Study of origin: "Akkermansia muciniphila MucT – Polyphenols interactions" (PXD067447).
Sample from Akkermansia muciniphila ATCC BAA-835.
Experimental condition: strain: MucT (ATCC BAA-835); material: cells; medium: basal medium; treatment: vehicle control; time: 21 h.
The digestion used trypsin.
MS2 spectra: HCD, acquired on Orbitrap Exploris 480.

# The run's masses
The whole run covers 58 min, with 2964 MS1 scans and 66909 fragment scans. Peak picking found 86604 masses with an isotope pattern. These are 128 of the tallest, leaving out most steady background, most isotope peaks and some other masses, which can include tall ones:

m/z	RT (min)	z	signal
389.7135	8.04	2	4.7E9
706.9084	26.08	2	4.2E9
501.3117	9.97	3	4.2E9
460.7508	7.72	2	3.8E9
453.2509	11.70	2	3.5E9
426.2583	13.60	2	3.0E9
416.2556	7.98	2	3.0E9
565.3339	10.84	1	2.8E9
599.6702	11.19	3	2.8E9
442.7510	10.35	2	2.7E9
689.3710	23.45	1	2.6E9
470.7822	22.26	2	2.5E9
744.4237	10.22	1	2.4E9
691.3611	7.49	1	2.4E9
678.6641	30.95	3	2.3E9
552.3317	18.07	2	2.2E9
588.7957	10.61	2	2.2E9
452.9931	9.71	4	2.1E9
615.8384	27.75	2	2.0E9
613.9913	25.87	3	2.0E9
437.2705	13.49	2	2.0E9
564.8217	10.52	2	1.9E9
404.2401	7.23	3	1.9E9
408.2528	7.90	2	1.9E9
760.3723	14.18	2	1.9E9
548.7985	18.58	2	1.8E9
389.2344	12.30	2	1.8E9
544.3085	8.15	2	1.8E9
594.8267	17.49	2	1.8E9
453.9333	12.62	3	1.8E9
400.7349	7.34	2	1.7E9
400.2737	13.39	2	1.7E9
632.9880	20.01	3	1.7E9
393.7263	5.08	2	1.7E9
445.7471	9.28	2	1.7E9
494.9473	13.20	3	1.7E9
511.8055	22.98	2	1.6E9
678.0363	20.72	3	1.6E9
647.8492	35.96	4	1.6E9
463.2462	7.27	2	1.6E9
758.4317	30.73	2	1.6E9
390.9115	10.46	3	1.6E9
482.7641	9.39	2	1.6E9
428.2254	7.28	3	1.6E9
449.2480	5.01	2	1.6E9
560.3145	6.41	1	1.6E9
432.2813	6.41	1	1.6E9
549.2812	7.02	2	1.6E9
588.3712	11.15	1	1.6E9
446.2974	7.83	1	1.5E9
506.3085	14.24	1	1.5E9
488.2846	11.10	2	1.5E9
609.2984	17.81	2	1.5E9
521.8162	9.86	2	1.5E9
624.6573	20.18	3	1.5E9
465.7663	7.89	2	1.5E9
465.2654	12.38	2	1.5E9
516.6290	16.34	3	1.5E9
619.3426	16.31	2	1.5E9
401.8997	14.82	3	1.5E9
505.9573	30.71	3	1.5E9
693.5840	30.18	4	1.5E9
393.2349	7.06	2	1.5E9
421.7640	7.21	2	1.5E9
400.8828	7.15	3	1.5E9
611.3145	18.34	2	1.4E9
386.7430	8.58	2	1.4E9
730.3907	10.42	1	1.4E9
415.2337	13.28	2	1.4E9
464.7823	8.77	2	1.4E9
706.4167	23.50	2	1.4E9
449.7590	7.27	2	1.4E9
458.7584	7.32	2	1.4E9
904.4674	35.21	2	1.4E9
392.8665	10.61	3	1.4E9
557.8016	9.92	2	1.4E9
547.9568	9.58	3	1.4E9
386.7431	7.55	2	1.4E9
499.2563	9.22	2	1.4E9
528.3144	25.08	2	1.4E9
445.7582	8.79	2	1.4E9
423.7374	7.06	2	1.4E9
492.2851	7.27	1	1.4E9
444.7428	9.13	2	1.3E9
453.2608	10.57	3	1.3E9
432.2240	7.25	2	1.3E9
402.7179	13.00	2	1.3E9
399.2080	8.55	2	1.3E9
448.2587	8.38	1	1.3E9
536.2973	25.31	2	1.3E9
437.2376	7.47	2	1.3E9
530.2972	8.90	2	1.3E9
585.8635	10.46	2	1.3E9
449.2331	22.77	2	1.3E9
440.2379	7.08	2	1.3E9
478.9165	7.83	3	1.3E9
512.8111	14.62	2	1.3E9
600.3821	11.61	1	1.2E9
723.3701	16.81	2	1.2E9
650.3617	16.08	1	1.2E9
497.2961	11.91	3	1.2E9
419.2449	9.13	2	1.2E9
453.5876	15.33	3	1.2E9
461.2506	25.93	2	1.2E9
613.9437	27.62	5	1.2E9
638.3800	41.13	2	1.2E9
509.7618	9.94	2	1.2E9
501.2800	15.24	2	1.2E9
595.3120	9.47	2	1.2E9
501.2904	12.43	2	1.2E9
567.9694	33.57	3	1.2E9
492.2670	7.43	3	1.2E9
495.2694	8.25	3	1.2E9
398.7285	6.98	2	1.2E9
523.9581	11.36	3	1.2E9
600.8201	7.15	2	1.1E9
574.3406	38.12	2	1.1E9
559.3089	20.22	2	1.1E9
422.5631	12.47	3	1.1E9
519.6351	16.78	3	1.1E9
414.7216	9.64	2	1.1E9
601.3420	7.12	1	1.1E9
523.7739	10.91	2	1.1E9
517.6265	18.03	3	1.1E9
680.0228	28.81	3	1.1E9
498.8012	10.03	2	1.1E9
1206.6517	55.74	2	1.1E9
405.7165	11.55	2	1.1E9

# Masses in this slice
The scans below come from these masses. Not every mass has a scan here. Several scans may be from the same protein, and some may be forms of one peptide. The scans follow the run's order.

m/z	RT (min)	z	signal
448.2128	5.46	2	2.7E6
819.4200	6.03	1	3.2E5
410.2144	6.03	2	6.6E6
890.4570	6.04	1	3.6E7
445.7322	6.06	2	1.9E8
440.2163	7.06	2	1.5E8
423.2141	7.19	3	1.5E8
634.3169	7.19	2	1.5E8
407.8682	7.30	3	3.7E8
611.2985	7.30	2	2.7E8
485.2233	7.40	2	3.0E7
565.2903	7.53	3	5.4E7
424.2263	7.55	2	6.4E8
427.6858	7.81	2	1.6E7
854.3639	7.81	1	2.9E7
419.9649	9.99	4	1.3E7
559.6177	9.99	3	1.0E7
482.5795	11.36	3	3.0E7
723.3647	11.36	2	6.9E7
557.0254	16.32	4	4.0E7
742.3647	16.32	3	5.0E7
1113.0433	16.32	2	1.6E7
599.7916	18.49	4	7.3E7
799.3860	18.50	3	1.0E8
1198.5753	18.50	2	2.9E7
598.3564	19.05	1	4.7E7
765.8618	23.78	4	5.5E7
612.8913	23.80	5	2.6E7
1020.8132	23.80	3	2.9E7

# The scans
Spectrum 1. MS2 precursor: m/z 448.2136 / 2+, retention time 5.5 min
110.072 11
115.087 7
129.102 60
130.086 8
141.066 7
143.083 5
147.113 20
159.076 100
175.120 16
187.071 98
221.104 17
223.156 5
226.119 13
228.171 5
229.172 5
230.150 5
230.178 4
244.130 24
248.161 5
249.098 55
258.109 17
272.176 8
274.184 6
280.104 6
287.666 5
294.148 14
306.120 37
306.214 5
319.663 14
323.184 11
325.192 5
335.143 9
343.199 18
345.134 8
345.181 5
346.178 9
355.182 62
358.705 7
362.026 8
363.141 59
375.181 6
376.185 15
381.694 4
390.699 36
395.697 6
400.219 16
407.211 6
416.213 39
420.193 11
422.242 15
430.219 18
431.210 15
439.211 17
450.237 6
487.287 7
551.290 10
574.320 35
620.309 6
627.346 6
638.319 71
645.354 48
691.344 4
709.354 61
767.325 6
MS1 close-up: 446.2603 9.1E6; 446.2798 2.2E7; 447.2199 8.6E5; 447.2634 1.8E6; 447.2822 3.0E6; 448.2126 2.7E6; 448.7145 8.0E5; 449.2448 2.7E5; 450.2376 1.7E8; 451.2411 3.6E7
First choice: DAASEKM[+15.9949]K
Match confidence: 0.99
What each peak is: 159.076 = a2+; 187.071 = b2+; 638.319 = y5+; 355.182 = y6++; 709.354 = y6+; 129.102 = y1-H2O+; 645.354 = y6-CH4SO+; 416.213 = p-CH4SO++; 390.699 = y7++; 574.320 = y5-CH4SO+; 147.113 = y1+; 258.109 = b3+; 439.211 = p-H2O++; 422.242 = y3+; 319.663 = y5++; 294.148 = y2+; 323.184 = y6-CH4SO++; 551.290 = y4+; 346.178 = y6-H2O++; 130.086 = y1-NH3+; 115.087 = internal AA-CO; 487.287 = y4-CH4SO+; 620.309 = y5-H2O+; 143.083 = internal AA; 287.666 = y5-CH4SO++; 230.150 = y2-CH4SO+; 691.344 = y6-H2O+; 381.694 = y7-H2O++

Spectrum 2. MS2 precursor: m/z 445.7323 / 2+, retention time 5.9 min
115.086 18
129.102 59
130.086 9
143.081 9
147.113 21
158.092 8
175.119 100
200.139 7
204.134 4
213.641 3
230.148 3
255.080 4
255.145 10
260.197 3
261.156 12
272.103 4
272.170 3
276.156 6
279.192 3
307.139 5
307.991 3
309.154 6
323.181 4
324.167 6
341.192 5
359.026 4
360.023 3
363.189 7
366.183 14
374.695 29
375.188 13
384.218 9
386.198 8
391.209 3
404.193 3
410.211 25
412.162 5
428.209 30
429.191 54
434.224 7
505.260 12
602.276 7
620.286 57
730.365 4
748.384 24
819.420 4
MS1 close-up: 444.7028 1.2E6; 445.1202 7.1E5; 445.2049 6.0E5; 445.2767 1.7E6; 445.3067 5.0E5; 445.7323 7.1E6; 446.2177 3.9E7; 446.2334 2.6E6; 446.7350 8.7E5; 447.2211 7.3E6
First choice: AAKDAASEK
Match confidence: 0.99
What each peak is: 129.102 = y1-H2O+; 620.286 = y6+; 374.695 = y7++; 410.211 = y8++; 748.384 = y7+; 147.113 = y1+; 115.086 = a2+; 366.183 = y7-NH3++; 505.260 = y5+; 130.086 = y1-NH3+; 143.081 = b2+; 386.198 = b4+; 434.224 = y4+; 363.189 = y3+; 200.139 = internal AK; 602.276 = y6-H2O+; 276.156 = y2+; 819.420 = y8+; 730.365 = y7-H2O+

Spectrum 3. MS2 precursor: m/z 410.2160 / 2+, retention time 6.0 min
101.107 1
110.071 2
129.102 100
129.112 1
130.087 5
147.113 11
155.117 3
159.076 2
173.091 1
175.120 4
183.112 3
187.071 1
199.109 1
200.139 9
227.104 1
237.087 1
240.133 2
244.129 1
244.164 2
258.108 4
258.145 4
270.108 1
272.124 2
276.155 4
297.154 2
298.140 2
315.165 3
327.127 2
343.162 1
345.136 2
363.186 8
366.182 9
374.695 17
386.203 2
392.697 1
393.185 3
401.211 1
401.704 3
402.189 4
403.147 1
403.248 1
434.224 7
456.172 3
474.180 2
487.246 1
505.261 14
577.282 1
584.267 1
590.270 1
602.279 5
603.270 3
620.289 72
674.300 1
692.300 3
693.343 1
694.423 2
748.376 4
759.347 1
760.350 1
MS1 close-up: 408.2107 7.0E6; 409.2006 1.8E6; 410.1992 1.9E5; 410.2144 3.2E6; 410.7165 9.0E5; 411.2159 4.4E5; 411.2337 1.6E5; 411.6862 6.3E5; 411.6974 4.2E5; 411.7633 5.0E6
Relative to scan 2, the neutral mass is about 71.03 Da lighter. The two peak together, so the shorter may have broken off the longer in the ion source. The peaks in common include scan 2's y1+, y2+, y3+, y4+, y5+, y6+, y7+ and y7++. Shifted by that mass: scan 2's b4+ to 315.165 (b3+ here).
First choice: AKDAASEK
Match confidence: 0.99
What each peak is: 129.102 = y1-H2O+; 620.289 = y6+; 374.695 = y7++; 505.261 = y5+; 147.113 = y1+; 366.182 = y7-NH3++; 200.139 = b2+; 363.186 = y3+; 434.224 = y4+; 130.087 = y1-NH3+; 602.279 = y6-H2O+; 258.145 = y2-H2O+; 276.155 = y2+; 258.108 = internal DAA; 748.376 = y7+; 401.704 = p-NH3++; 315.165 = b3+; 183.112 = b2-NH3+; 159.076 = internal AS; 298.140 = b3-NH3+; 297.154 = b3-H2O+; 386.203 = b4+; 187.071 = internal DA; 401.211 = p-H2O++; 487.246 = y5-H2O+; 244.129 = y5-H2O++; 101.107 = imm. K

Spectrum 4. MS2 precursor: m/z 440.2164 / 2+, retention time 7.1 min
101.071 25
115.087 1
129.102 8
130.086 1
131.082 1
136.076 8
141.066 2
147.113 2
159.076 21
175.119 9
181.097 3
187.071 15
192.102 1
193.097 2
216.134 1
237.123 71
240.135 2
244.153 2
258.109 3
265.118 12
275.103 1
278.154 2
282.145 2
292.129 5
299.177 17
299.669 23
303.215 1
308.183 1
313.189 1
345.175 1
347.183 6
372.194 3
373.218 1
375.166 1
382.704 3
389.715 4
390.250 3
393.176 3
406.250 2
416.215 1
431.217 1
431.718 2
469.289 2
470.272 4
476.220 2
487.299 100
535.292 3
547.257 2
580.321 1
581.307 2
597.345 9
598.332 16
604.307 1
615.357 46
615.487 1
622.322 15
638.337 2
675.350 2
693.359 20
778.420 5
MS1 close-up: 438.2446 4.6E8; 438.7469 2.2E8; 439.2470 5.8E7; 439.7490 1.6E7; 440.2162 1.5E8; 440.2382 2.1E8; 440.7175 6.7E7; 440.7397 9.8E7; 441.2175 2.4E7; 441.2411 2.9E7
Relative to scan 1, the neutral mass is about 15.99 Da lighter. Shared peaks include scan 1's b2+, b3+ and y1+. Moved by the same mass: that scan's y2+ to 278.154, y3+ to 406.250, y4+ to 535.292, y5+ to 622.322, y6+ to 693.359.
First choice: DAASEKMK
Match confidence: 0.99
What each peak is: 159.076 = a2+; 693.359 = y6+; 187.071 = b2+; 622.322 = y5+; 129.102 = y1-H2O+; 347.183 = y6++; 535.292 = y4+; 382.704 = y7++; 258.109 = b3+; 406.250 = y3+; 675.350 = y6-H2O+; 278.154 = y2+; 147.113 = y1+; 130.086 = y1-NH3+; 604.307 = y5-H2O+
Probable second peptide in the scan: TYQPSKR (2+), giving 175.119 = y1+; 265.118 = b2+; 303.215 = y2+; 393.176 = b3+; 487.299 = y4+; 615.357 = y5+; 778.420 = y6+

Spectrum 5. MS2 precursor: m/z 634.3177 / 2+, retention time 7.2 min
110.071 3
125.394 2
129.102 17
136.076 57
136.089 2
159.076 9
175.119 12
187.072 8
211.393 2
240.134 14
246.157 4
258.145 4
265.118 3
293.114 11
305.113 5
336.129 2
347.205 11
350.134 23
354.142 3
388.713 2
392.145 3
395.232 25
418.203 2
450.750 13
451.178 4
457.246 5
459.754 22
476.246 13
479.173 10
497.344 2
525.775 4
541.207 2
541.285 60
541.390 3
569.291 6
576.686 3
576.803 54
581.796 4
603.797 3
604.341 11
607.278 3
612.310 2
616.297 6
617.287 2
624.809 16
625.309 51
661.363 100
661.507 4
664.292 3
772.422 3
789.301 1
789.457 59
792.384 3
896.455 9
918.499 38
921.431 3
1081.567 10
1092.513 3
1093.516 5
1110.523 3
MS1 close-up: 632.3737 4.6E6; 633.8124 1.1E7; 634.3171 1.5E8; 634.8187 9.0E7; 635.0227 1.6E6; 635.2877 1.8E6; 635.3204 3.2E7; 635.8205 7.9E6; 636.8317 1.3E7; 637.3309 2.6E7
First choice: DAYEKGKETAR
Match confidence: 0.99
What each peak is: 661.363 = y6+; 541.285 = y9++; 789.457 = y7+; 136.076 = imm. Y; 576.803 = y10++; 625.309 = p-H2O++; 918.499 = y8+; 395.232 = y7++; 350.134 = b3+; 459.754 = y8++; 240.134 = internal EK-H2O; 476.246 = y4+; 450.750 = y8-H2O++; 175.119 = y1+; 293.114 = internal YE; 347.205 = y3+; 604.341 = y5+; 1081.567 = y9+; 479.173 = b4+; 159.076 = a2+; 187.072 = b2+; 1093.516 = b10+; 258.145 = internal EK; 246.157 = y2+; 921.431 = b8+; 792.384 = b7+; 265.118 = internal YE-CO; 664.292 = b6+; 607.278 = b5+

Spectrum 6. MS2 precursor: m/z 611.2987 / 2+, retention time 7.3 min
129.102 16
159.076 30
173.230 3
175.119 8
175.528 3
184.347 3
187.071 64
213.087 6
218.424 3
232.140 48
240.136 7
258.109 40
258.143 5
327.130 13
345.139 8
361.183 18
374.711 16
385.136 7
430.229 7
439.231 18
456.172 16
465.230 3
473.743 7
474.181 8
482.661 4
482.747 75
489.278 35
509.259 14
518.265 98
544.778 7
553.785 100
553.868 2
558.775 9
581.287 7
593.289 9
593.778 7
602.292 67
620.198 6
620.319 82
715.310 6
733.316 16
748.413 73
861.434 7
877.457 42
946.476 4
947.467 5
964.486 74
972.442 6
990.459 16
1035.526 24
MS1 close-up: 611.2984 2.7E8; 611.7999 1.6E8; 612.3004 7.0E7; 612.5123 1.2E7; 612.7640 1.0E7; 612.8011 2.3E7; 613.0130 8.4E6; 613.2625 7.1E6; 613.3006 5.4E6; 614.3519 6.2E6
Against scan 4, this peptide measures about 342.16 Da heavier. Shared peaks include that scan's b2+ and b3+. Shifted by that mass: that scan's y1+ to 489.278 (y4+ here), y2+ to 620.319 (y5+ here), y3+ to 748.413 (y6+ here), y4+ to 877.457 (y7+ here), y5+ to 964.486 (y8+ here).
First choice: DAASEKMKEGR
Match confidence: 0.99
What each peak is: 553.785 = y10++; 518.265 = y9++; 620.319 = y5+; 482.747 = y8++; 964.486 = y8+; 748.413 = y6+; 602.292 = p-H2O++; 187.071 = b2+; 232.140 = y2+; 877.457 = y7+; 258.109 = b3+; 489.278 = y4+; 159.076 = a2+; 1035.526 = y9+; 361.183 = y3+; 439.231 = y7++; 990.459 = b9+; 733.316 = b7+; 374.711 = y6++; 456.172 = b5-H2O+; 509.259 = y9-H2O++; 327.130 = b4-H2O+; 474.181 = b5+; 175.119 = y1+; 345.139 = b4+; 544.778 = y10-H2O++; 240.136 = internal EK-H2O; 473.743 = y8-H2O++; 430.229 = y7-H2O++; 715.310 = b7-H2O+; 972.442 = b9-H2O+; 258.143 = internal EK; 947.467 = y8-NH3+; 946.476 = y8-H2O+

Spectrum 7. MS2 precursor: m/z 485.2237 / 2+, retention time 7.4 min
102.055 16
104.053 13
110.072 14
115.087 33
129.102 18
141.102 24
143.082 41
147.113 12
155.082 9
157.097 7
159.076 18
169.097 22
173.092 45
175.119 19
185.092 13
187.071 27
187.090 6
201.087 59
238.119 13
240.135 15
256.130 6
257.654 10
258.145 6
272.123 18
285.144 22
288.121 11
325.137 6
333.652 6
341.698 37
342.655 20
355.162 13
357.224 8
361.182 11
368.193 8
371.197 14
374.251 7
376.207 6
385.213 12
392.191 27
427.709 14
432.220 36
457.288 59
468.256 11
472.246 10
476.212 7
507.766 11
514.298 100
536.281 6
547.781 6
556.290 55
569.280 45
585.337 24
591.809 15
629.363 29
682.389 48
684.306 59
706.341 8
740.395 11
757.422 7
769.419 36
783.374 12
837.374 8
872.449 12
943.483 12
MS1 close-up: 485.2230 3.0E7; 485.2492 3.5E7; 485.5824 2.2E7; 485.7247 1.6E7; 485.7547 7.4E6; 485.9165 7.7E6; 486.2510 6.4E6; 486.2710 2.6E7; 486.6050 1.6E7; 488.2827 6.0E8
First choice: DAVDHAADR
Match confidence: 0.99
What each peak is: 684.306 = y6+; 569.280 = y5+; 432.220 = y4+; 187.071 = b2+; 392.191 = y7++; 285.144 = y5++; 342.655 = y6++; 175.119 = y1+; 159.076 = a2+; 110.072 = imm. H; 427.709 = y8++; 783.374 = y7+; 361.182 = y3+; 476.212 = p-H2O++; 333.652 = y6-H2O++; 258.145 = a3+

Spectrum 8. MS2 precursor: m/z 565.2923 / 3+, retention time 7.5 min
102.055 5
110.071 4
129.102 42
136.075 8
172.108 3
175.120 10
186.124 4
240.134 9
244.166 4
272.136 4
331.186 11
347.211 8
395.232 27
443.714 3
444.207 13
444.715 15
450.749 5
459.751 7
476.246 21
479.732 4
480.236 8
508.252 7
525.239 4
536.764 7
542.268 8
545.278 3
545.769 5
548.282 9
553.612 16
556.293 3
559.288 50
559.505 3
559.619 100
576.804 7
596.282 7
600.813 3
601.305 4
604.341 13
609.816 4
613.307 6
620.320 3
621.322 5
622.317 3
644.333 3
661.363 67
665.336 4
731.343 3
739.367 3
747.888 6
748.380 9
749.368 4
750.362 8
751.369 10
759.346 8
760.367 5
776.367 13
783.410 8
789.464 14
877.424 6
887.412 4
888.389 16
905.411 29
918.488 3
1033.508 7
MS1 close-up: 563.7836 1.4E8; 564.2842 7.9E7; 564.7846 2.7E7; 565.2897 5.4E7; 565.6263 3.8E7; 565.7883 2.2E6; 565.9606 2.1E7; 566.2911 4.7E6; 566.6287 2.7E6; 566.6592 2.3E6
Against scan 5, the neutral mass is about 426.23 Da heavier. Recurring here: that scan's y1+, y4+, y5+, y6+, y7+, y7++, y8++ and y10++. Moved by the same mass: scan 5's b2+ to 613.307 (b6+ here), b3+ to 776.367 (b7+ here), b4+ to 905.411 (b8+ here), b5+ to 1033.508 (b9+ here).
First choice: QAARDAYEKGKETAR
Match confidence: 0.99
What each peak is: 559.619 = p-NH3+++; 661.363 = y6+; 559.288 = p-H2O+++; 905.411 = b8+; 395.232 = y7++; 476.246 = y4+; 888.389 = b8-NH3+; 789.464 = y7+; 444.207 = b8-H2O++; 776.367 = b7+; 604.341 = y5+; 331.186 = y6++; 751.369 = b14-H2O++; 175.120 = y1+; 136.075 = imm. Y; 542.268 = b5+; 783.410 = y14++; 759.346 = b7-NH3+; 508.252 = b9-H2O++; 576.804 = y10++; 1033.508 = b9+; 536.764 = b10-H2O++; 596.282 = b6-NH3+; 459.751 = y8++; 747.888 = y13++; 613.307 = b6+; 450.749 = y8-H2O++; 102.055 = imm. E; 545.769 = b10++; 272.136 = internal RD; 665.336 = b12-H2O++; 186.124 = internal KG; 609.816 = b11++; 525.239 = b5-NH3+; 601.305 = b11-NH3++; 644.333 = y6-NH3+; 600.813 = b11-H2O++; 172.108 = a2+; 739.367 = y13-NH3++

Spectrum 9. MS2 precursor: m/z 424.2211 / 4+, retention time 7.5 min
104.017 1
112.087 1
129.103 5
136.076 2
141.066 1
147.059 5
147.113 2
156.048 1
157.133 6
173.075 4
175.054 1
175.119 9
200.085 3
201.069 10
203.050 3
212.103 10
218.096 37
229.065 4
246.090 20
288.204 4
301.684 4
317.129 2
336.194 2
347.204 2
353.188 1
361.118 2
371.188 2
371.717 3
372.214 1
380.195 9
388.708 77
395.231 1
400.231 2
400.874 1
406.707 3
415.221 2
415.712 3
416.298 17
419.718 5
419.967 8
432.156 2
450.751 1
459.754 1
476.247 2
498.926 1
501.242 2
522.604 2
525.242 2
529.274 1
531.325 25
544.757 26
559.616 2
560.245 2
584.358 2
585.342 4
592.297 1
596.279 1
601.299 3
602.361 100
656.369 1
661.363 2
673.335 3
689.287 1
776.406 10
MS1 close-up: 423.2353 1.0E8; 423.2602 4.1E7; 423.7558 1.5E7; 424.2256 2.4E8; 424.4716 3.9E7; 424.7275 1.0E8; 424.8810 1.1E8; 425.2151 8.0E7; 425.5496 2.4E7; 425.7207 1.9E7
The same neutral mass as scan 8, at another charge and at about the same time. Recurring here: scan 8's y1+, y4+, y6+, y7++ and y8++.
First choice: QAARDAYEKGKETAR
Match confidence: 0.90
What each peak is: 175.119 = y1+; 419.967 = p-NH3++++; 419.718 = p-H2O++++; 601.299 = b11-NH3++; 136.076 = imm. Y; 476.247 = y4+; 661.363 = y6+; 522.604 = y14+++; 347.204 = y3+; 525.242 = b5-NH3+; 596.279 = b6-NH3+; 498.926 = y13+++; 459.754 = y8++; 450.751 = y8-H2O++; 395.231 = y7++; 112.087 = imm. R-NH3

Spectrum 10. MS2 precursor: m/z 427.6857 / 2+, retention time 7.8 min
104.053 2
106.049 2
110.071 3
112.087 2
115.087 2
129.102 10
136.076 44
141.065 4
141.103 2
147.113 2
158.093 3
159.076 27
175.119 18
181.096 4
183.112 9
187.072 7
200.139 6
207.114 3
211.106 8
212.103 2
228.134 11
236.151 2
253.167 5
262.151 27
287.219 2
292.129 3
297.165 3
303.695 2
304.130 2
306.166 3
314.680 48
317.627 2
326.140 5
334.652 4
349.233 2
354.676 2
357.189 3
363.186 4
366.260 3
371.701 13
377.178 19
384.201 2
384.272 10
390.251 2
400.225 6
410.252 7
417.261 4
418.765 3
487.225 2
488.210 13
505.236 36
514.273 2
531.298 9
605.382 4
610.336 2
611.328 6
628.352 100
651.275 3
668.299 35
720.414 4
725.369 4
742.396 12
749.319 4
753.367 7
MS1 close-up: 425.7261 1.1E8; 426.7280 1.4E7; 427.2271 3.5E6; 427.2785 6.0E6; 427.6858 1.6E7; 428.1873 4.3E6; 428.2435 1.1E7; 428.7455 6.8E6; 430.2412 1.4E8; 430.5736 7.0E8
First choice: DAYQDSR
Match confidence: 0.99
What each peak is: 136.076 = imm. Y; 505.236 = y4+; 668.299 = y5+; 262.151 = y2+; 159.076 = a2+; 377.178 = y3+; 175.119 = y1+; 488.210 = y4-NH3+; 187.072 = b2+; 326.140 = y5-NH3++; 334.652 = y5++; 292.129 = internal YQ; 158.093 = y1-NH3+; 651.275 = y5-NH3+; 112.087 = imm. R-NH3; 487.225 = y4-H2O+

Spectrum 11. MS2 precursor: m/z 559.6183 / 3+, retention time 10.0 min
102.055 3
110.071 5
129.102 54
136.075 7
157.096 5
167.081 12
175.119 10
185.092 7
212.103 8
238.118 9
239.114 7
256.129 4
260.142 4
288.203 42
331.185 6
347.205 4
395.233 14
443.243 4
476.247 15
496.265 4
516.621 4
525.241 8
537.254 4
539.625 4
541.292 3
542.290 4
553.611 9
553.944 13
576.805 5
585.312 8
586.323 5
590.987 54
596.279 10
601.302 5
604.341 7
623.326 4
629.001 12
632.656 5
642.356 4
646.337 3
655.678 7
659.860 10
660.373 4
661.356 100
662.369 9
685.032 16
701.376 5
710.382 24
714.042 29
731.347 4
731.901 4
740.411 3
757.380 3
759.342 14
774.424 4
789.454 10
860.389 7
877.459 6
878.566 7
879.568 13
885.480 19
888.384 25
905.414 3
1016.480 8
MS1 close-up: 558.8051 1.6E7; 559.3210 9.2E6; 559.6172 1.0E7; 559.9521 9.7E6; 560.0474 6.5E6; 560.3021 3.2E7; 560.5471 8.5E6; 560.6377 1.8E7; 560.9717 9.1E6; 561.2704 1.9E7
Against scan 8, the neutral mass is about 17.02 Da lighter. The peaks in common include scan 8's y1+, y4+, y5+, y6+, y6++, y7+, y7++ and y10++. Shifted by that mass: scan 8's b5+ to 525.241, b6+ to 596.279, b7+ to 759.342, b8+ to 888.384, b9+ to 1016.480.
First choice: [-17.0265]-QAARDAYEKGKETAR
Match confidence: 0.99
What each peak is: 661.356 = y6+; 888.384 = b8+; 476.247 = y4+; 759.342 = b7+; 395.233 = y7++; 553.944 = p-NH3+++; 175.119 = y1+; 789.454 = y7+; 596.279 = b6+; 553.611 = p-H2O+++; 525.241 = b5+; 1016.480 = b9+; 136.075 = imm. Y; 604.341 = y5+; 860.389 = a8+; 331.185 = y6++; 576.805 = y10++; 601.302 = b11++; 347.205 = y3+; 731.347 = a7+; 537.254 = b10++; 102.055 = imm. E

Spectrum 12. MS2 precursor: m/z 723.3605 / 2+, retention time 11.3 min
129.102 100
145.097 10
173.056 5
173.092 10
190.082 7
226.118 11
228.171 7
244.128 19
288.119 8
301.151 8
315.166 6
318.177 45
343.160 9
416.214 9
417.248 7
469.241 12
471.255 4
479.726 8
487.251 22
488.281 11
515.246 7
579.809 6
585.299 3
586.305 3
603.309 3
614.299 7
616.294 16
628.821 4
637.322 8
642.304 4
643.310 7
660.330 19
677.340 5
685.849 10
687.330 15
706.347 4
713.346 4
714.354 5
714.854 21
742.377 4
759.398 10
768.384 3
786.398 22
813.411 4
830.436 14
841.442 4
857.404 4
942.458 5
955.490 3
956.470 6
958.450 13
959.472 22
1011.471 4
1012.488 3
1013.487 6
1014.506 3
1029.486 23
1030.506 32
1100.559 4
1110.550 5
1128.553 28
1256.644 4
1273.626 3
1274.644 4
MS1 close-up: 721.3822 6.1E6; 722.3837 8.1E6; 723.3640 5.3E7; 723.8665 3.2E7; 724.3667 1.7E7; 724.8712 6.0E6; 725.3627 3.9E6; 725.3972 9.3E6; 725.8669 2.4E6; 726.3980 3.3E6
First choice: TADKAEAVGDAVKNG
Match confidence: 0.90
What each peak is: 318.177 = y3+; 1030.506 = y11+; 1128.553 = b12+; 1029.486 = b11+; 786.398 = b8+; 959.472 = y10+; 487.251 = b5+; 714.854 = p-NH3++; 244.128 = internal DK; 660.330 = y7+; 616.294 = b6+; 687.330 = b7+; 830.436 = y9+; 958.450 = b10+; 469.241 = b5-H2O+; 488.281 = y5+; 145.097 = a2+; 759.398 = y8+; 685.849 = b14++; 173.092 = b2+; 416.214 = b4+; 343.160 = internal AVGD; 288.119 = b3+; 637.322 = y13++; 479.726 = b10++; 301.151 = y3-NH3+; 643.310 = y7-NH3+; 228.171 = internal VK; 515.246 = b11++; 417.248 = y4+; 190.082 = y2+; 315.166 = internal ADK; 1013.487 = y11-NH3+; 579.809 = y12++; 677.340 = b14-NH3++; 714.354 = p-H2O++; 1110.550 = b12-H2O+; 173.056 = y2-NH3+; 942.458 = y10-NH3+; 742.377 = y8-NH3+; 1256.644 = b13+; 471.255 = y5-NH3+; 628.821 = b13++; 1100.559 = a12+; 1011.471 = b11-H2O+; 813.411 = y9-NH3+; 768.384 = b8-H2O+; 1273.626 = y13+; 603.309 = y6+; 585.299 = y6-H2O+

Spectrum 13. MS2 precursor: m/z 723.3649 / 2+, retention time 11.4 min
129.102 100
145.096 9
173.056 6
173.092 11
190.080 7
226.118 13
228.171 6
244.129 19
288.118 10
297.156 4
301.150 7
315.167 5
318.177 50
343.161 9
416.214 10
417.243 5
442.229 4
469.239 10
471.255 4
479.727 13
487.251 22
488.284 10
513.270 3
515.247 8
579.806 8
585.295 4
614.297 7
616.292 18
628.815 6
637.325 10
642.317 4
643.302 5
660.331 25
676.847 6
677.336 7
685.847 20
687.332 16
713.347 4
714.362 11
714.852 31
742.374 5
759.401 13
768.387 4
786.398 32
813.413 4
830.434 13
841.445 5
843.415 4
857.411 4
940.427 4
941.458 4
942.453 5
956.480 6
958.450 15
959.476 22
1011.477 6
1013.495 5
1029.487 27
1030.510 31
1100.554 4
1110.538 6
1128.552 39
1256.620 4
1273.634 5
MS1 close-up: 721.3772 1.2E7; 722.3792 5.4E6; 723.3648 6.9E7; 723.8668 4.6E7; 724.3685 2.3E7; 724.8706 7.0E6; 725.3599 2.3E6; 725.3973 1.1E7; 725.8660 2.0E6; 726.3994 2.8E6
The same precursor as scan 12 and at about the same time. Recurring here: scan 12's y7+, y8+, y9+, y10+, y11+, y12++, y13+ and y13++.
First choice: TADKAEAVGDAVKNG
Match confidence: 0.99
What each peak is: 318.177 = y3+; 1128.552 = b12+; 786.398 = b8+; 714.852 = p-NH3++; 1030.510 = y11+; 1029.487 = b11+; 660.331 = y7+; 487.251 = b5+; 959.476 = y10+; 685.847 = b14++; 244.129 = internal DK; 616.292 = b6+; 687.332 = b7+; 958.450 = b10+; 830.434 = y9+; 479.727 = b10++; 759.401 = y8+; 714.362 = p-H2O++; 173.092 = b2+; 288.118 = b3+; 416.214 = b4+; 637.325 = y13++; 469.239 = b5-H2O+; 488.284 = y5+; 145.096 = a2+; 343.161 = internal AVGD; 515.247 = b11++; 579.806 = y12++; 190.080 = y2+; 301.150 = y3-NH3+; 677.336 = b14-NH3++; 1011.477 = b11-H2O+; 173.056 = y2-NH3+; 228.171 = internal VK; 676.847 = b14-H2O++; 1110.538 = b12-H2O+; 315.167 = internal ADK; 417.243 = y4+; 1013.495 = y11-NH3+; 643.302 = y7-NH3+; 942.453 = y10-NH3+; 742.374 = y8-NH3+; 1273.634 = y13+; 1256.620 = y13-NH3+; 941.458 = y10-H2O+; 1100.554 = a12+; 471.255 = y5-NH3+; 813.413 = y9-NH3+; 642.317 = y7-H2O+; 940.427 = b10-H2O+; 768.387 = b8-H2O+; 843.415 = b9+; 585.295 = y6-H2O+

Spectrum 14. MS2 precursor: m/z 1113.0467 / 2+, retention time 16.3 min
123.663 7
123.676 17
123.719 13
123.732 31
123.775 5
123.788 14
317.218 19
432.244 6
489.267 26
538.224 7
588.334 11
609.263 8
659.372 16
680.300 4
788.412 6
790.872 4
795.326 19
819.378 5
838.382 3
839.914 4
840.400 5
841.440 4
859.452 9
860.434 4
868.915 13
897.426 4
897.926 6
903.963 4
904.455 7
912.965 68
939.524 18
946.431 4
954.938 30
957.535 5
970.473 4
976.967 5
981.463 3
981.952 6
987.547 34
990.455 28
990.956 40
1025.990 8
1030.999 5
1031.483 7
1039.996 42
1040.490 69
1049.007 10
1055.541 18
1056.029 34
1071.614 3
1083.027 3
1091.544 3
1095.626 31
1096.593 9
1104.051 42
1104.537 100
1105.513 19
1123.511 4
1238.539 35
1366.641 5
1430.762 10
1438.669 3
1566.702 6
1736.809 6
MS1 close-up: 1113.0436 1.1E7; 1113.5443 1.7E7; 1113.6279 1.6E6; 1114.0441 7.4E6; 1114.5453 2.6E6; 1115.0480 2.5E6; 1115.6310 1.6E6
Compared with scan 7, this peptide measures about 1255.65 Da heavier. Shifted by that mass, divided by the ion's charge: that scan's y1+ to 1430.762 (y14+ here), y5++ to 912.965 (y18++ here), y6++ to 970.473 (y19++ here), y8++ to 1055.541 (y21++ here).
First choice: DAVDHAADRTADKAEAVGDAVK
Match confidence: 0.99
What each peak is: 1104.537 = p-NH3++; 1040.490 = b21++ isotope; 912.965 = y18++; 1039.996 = b21++; 990.956 = b20++ isotope; 1238.539 = b12+; 987.547 = y10+; 954.938 = b19++; 990.455 = b20++; 489.267 = y5+; 1105.513 = b11-H2O+; 317.218 = y3+; 795.326 = b8+; 1055.541 = y21++; 659.372 = y7+; 868.915 = b17++; 588.334 = y6+; 1430.762 = y14+; 859.452 = y9+; 609.263 = b6+; 1031.483 = b21-NH3++; 904.455 = y18-NH3++; 538.224 = b5+; 897.926 = b18++ isotope; 981.952 = b20-NH3++; 788.412 = y8+; 1736.809 = b17+; 1566.702 = b15+; 432.244 = y4+; 819.378 = b16++; 1366.641 = b13+; 970.473 = y19++; 680.300 = b7+; 897.426 = b18++; 1123.511 = b11+; 946.431 = b19-NH3++; 841.440 = y9-H2O+; 903.963 = y18-H2O++

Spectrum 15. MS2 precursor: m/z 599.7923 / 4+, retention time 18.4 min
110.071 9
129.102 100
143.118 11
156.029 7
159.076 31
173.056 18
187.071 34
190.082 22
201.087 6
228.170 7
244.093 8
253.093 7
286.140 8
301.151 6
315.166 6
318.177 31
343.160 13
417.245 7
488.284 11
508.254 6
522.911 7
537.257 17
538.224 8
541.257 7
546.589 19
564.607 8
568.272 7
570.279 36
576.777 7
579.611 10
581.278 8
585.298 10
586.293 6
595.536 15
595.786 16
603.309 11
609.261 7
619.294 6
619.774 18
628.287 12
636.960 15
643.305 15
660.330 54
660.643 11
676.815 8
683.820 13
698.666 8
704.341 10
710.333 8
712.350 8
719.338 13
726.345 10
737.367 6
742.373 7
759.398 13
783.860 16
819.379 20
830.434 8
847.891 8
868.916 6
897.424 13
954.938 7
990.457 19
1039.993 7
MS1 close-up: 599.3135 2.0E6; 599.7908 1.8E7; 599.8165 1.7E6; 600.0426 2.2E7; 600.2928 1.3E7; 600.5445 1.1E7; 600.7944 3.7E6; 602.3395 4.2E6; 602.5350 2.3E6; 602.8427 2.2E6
Against scan 14, this peptide measures about 171.06 Da heavier. The peaks in common include that scan's b5+, b6+, b16++, b17++, b18++, b19++, b20++ and b21++. Moved by the same mass: scan 14's y3+ to 488.284 (y5+ here), y4+ to 603.309 (y6+ here), y5+ to 660.330 (y7+ here), y6+ to 759.398 (y8+ here), y7+ to 830.434 (y9+ here).
First choice: DAVDHAADRTADKAEAVGDAVKNG
Match confidence: 0.99
What each peak is: 660.330 = y7+; 187.071 = b2+; 159.076 = a2+; 318.177 = y3+; 190.082 = y2+; 819.379 = b16++; 546.589 = b16+++; 990.457 = b20++; 619.774 = b12++; 173.056 = y2-NH3+; 783.860 = b15++; 595.786 = p-NH3++++ isotope; 595.536 = p-NH3++++; 636.960 = b19+++; 643.305 = y7-NH3+; 719.338 = b14++; 897.424 = b18++; 343.160 = internal AVGD; 759.398 = y8+; 683.820 = b13++; 660.643 = b20+++; 488.284 = y5+; 603.309 = y6+; 704.341 = y21+++; 579.611 = b17+++; 585.298 = y6-H2O+; 110.071 = imm. H; 830.434 = y9+; 286.140 = b3+; 244.093 = internal GDA; 710.333 = b14-H2O++; 538.224 = b5+; 417.245 = y4+; 1039.993 = b21++; 253.093 = internal DH; 228.170 = internal VK; 954.938 = b19++; 609.261 = b6+; 742.373 = y8-NH3+; 522.911 = b15+++; 737.367 = y22+++; 201.087 = internal AE; 301.151 = y3-NH3+; 868.916 = b17++; 315.166 = internal ADK

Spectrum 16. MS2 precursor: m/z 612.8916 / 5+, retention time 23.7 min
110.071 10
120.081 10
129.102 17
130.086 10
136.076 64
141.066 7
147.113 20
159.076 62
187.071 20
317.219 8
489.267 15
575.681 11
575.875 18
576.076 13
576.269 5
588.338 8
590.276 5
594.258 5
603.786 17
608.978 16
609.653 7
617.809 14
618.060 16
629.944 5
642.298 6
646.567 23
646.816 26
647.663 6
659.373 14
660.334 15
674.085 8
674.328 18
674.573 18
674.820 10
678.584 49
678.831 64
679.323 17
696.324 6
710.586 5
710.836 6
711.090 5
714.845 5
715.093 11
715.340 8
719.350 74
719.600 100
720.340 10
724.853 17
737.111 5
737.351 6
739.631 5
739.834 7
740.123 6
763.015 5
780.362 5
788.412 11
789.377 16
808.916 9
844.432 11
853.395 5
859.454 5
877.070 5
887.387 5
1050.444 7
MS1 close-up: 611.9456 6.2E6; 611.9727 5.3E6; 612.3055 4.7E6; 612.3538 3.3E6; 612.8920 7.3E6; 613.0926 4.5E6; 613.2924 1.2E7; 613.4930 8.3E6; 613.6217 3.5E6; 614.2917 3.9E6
Against scan 14, this peptide measures about 835.34 Da heavier. Shared peaks include that scan's y3+, y5+, y6+, y7+, y8+ and y9+.
First choice: DAYQDSRDAVDHAADRTADKAEAVGDAVK
Match confidence: 0.90
What each peak is: 136.076 = imm. Y; 159.076 = a2+; 187.071 = b2+; 147.113 = y1+; 129.102 = y1-H2O+; 608.978 = y18+++; 489.267 = y5+; 659.373 = y7+; 788.412 = y8+; 575.681 = y27^5; 844.432 = y17++; 130.086 = y1-NH3+; 110.071 = imm. H; 808.916 = y16++; 317.219 = y3+; 588.338 = y6+; 859.454 = y9+; 629.944 = b17+++; 877.070 = b25+++

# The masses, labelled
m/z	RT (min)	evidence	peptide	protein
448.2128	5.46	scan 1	DAASEKM[+15.9949]K	Late embryogenesis abundant protein (B2UQI0)
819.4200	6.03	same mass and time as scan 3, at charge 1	AKDAASEK	Late embryogenesis abundant protein (B2UQI0)
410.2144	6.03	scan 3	AKDAASEK	Late embryogenesis abundant protein (B2UQI0)
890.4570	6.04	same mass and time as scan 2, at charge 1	AAKDAASEK	Late embryogenesis abundant protein (B2UQI0)
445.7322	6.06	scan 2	AAKDAASEK	Late embryogenesis abundant protein (B2UQI0)
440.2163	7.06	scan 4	DAASEKMK	Late embryogenesis abundant protein (B2UQI0)
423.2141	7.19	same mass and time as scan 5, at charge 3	DAYEKGKETAR	Late embryogenesis abundant protein (B2UQI0)
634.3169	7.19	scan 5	DAYEKGKETAR	Late embryogenesis abundant protein (B2UQI0)
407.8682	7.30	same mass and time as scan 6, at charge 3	DAASEKMKEGR	Late embryogenesis abundant protein (B2UQI0)
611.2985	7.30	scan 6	DAASEKMKEGR	Late embryogenesis abundant protein (B2UQI0)
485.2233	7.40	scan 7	DAVDHAADR	Late embryogenesis abundant protein (B2UQI0)
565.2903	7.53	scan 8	QAARDAYEKGKETAR	Late embryogenesis abundant protein (B2UQI0)
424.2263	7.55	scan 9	QAARDAYEKGKETAR	Late embryogenesis abundant protein (B2UQI0)
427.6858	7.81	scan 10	DAYQDSR	Late embryogenesis abundant protein (B2UQI0)
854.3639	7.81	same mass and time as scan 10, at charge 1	DAYQDSR	Late embryogenesis abundant protein (B2UQI0)
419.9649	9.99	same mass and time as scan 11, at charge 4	[-17.0265]-QAARDAYEKGKETAR	Late embryogenesis abundant protein (B2UQI0)
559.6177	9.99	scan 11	[-17.0265]-QAARDAYEKGKETAR	Late embryogenesis abundant protein (B2UQI0)
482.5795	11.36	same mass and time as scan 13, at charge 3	TADKAEAVGDAVKNG	Late embryogenesis abundant protein (B2UQI0)
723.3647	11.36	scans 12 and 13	TADKAEAVGDAVKNG	Late embryogenesis abundant protein (B2UQI0)
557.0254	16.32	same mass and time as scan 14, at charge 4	DAVDHAADRTADKAEAVGDAVK	Late embryogenesis abundant protein (B2UQI0)
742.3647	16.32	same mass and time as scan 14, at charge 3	DAVDHAADRTADKAEAVGDAVK	Late embryogenesis abundant protein (B2UQI0)
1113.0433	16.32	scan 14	DAVDHAADRTADKAEAVGDAVK	Late embryogenesis abundant protein (B2UQI0)
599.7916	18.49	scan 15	DAVDHAADRTADKAEAVGDAVKNG	Late embryogenesis abundant protein (B2UQI0)
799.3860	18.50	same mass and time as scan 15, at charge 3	DAVDHAADRTADKAEAVGDAVKNG	Late embryogenesis abundant protein (B2UQI0)
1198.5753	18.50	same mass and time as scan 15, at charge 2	DAVDHAADRTADKAEAVGDAVKNG	Late embryogenesis abundant protein (B2UQI0)
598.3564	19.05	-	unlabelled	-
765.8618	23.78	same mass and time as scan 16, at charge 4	DAYQDSRDAVDHAADRTADKAEAVGDAVK	Late embryogenesis abundant protein (B2UQI0)
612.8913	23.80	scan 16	DAYQDSRDAVDHAADRTADKAEAVGDAVK	Late embryogenesis abundant protein (B2UQI0)
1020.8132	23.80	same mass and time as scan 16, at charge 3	DAYQDSRDAVDHAADRTADKAEAVGDAVK	Late embryogenesis abundant protein (B2UQI0)

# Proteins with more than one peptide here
- Scans 1, 2, 3, 4, 5, 6, 7, 8, 9, 10, 11, 12, 13, 14, 15 and 16: 12 peptides of Late embryogenesis abundant protein (Amuc_0882, B2UQI0). These scans cover residues 50-109 of its 109 residues.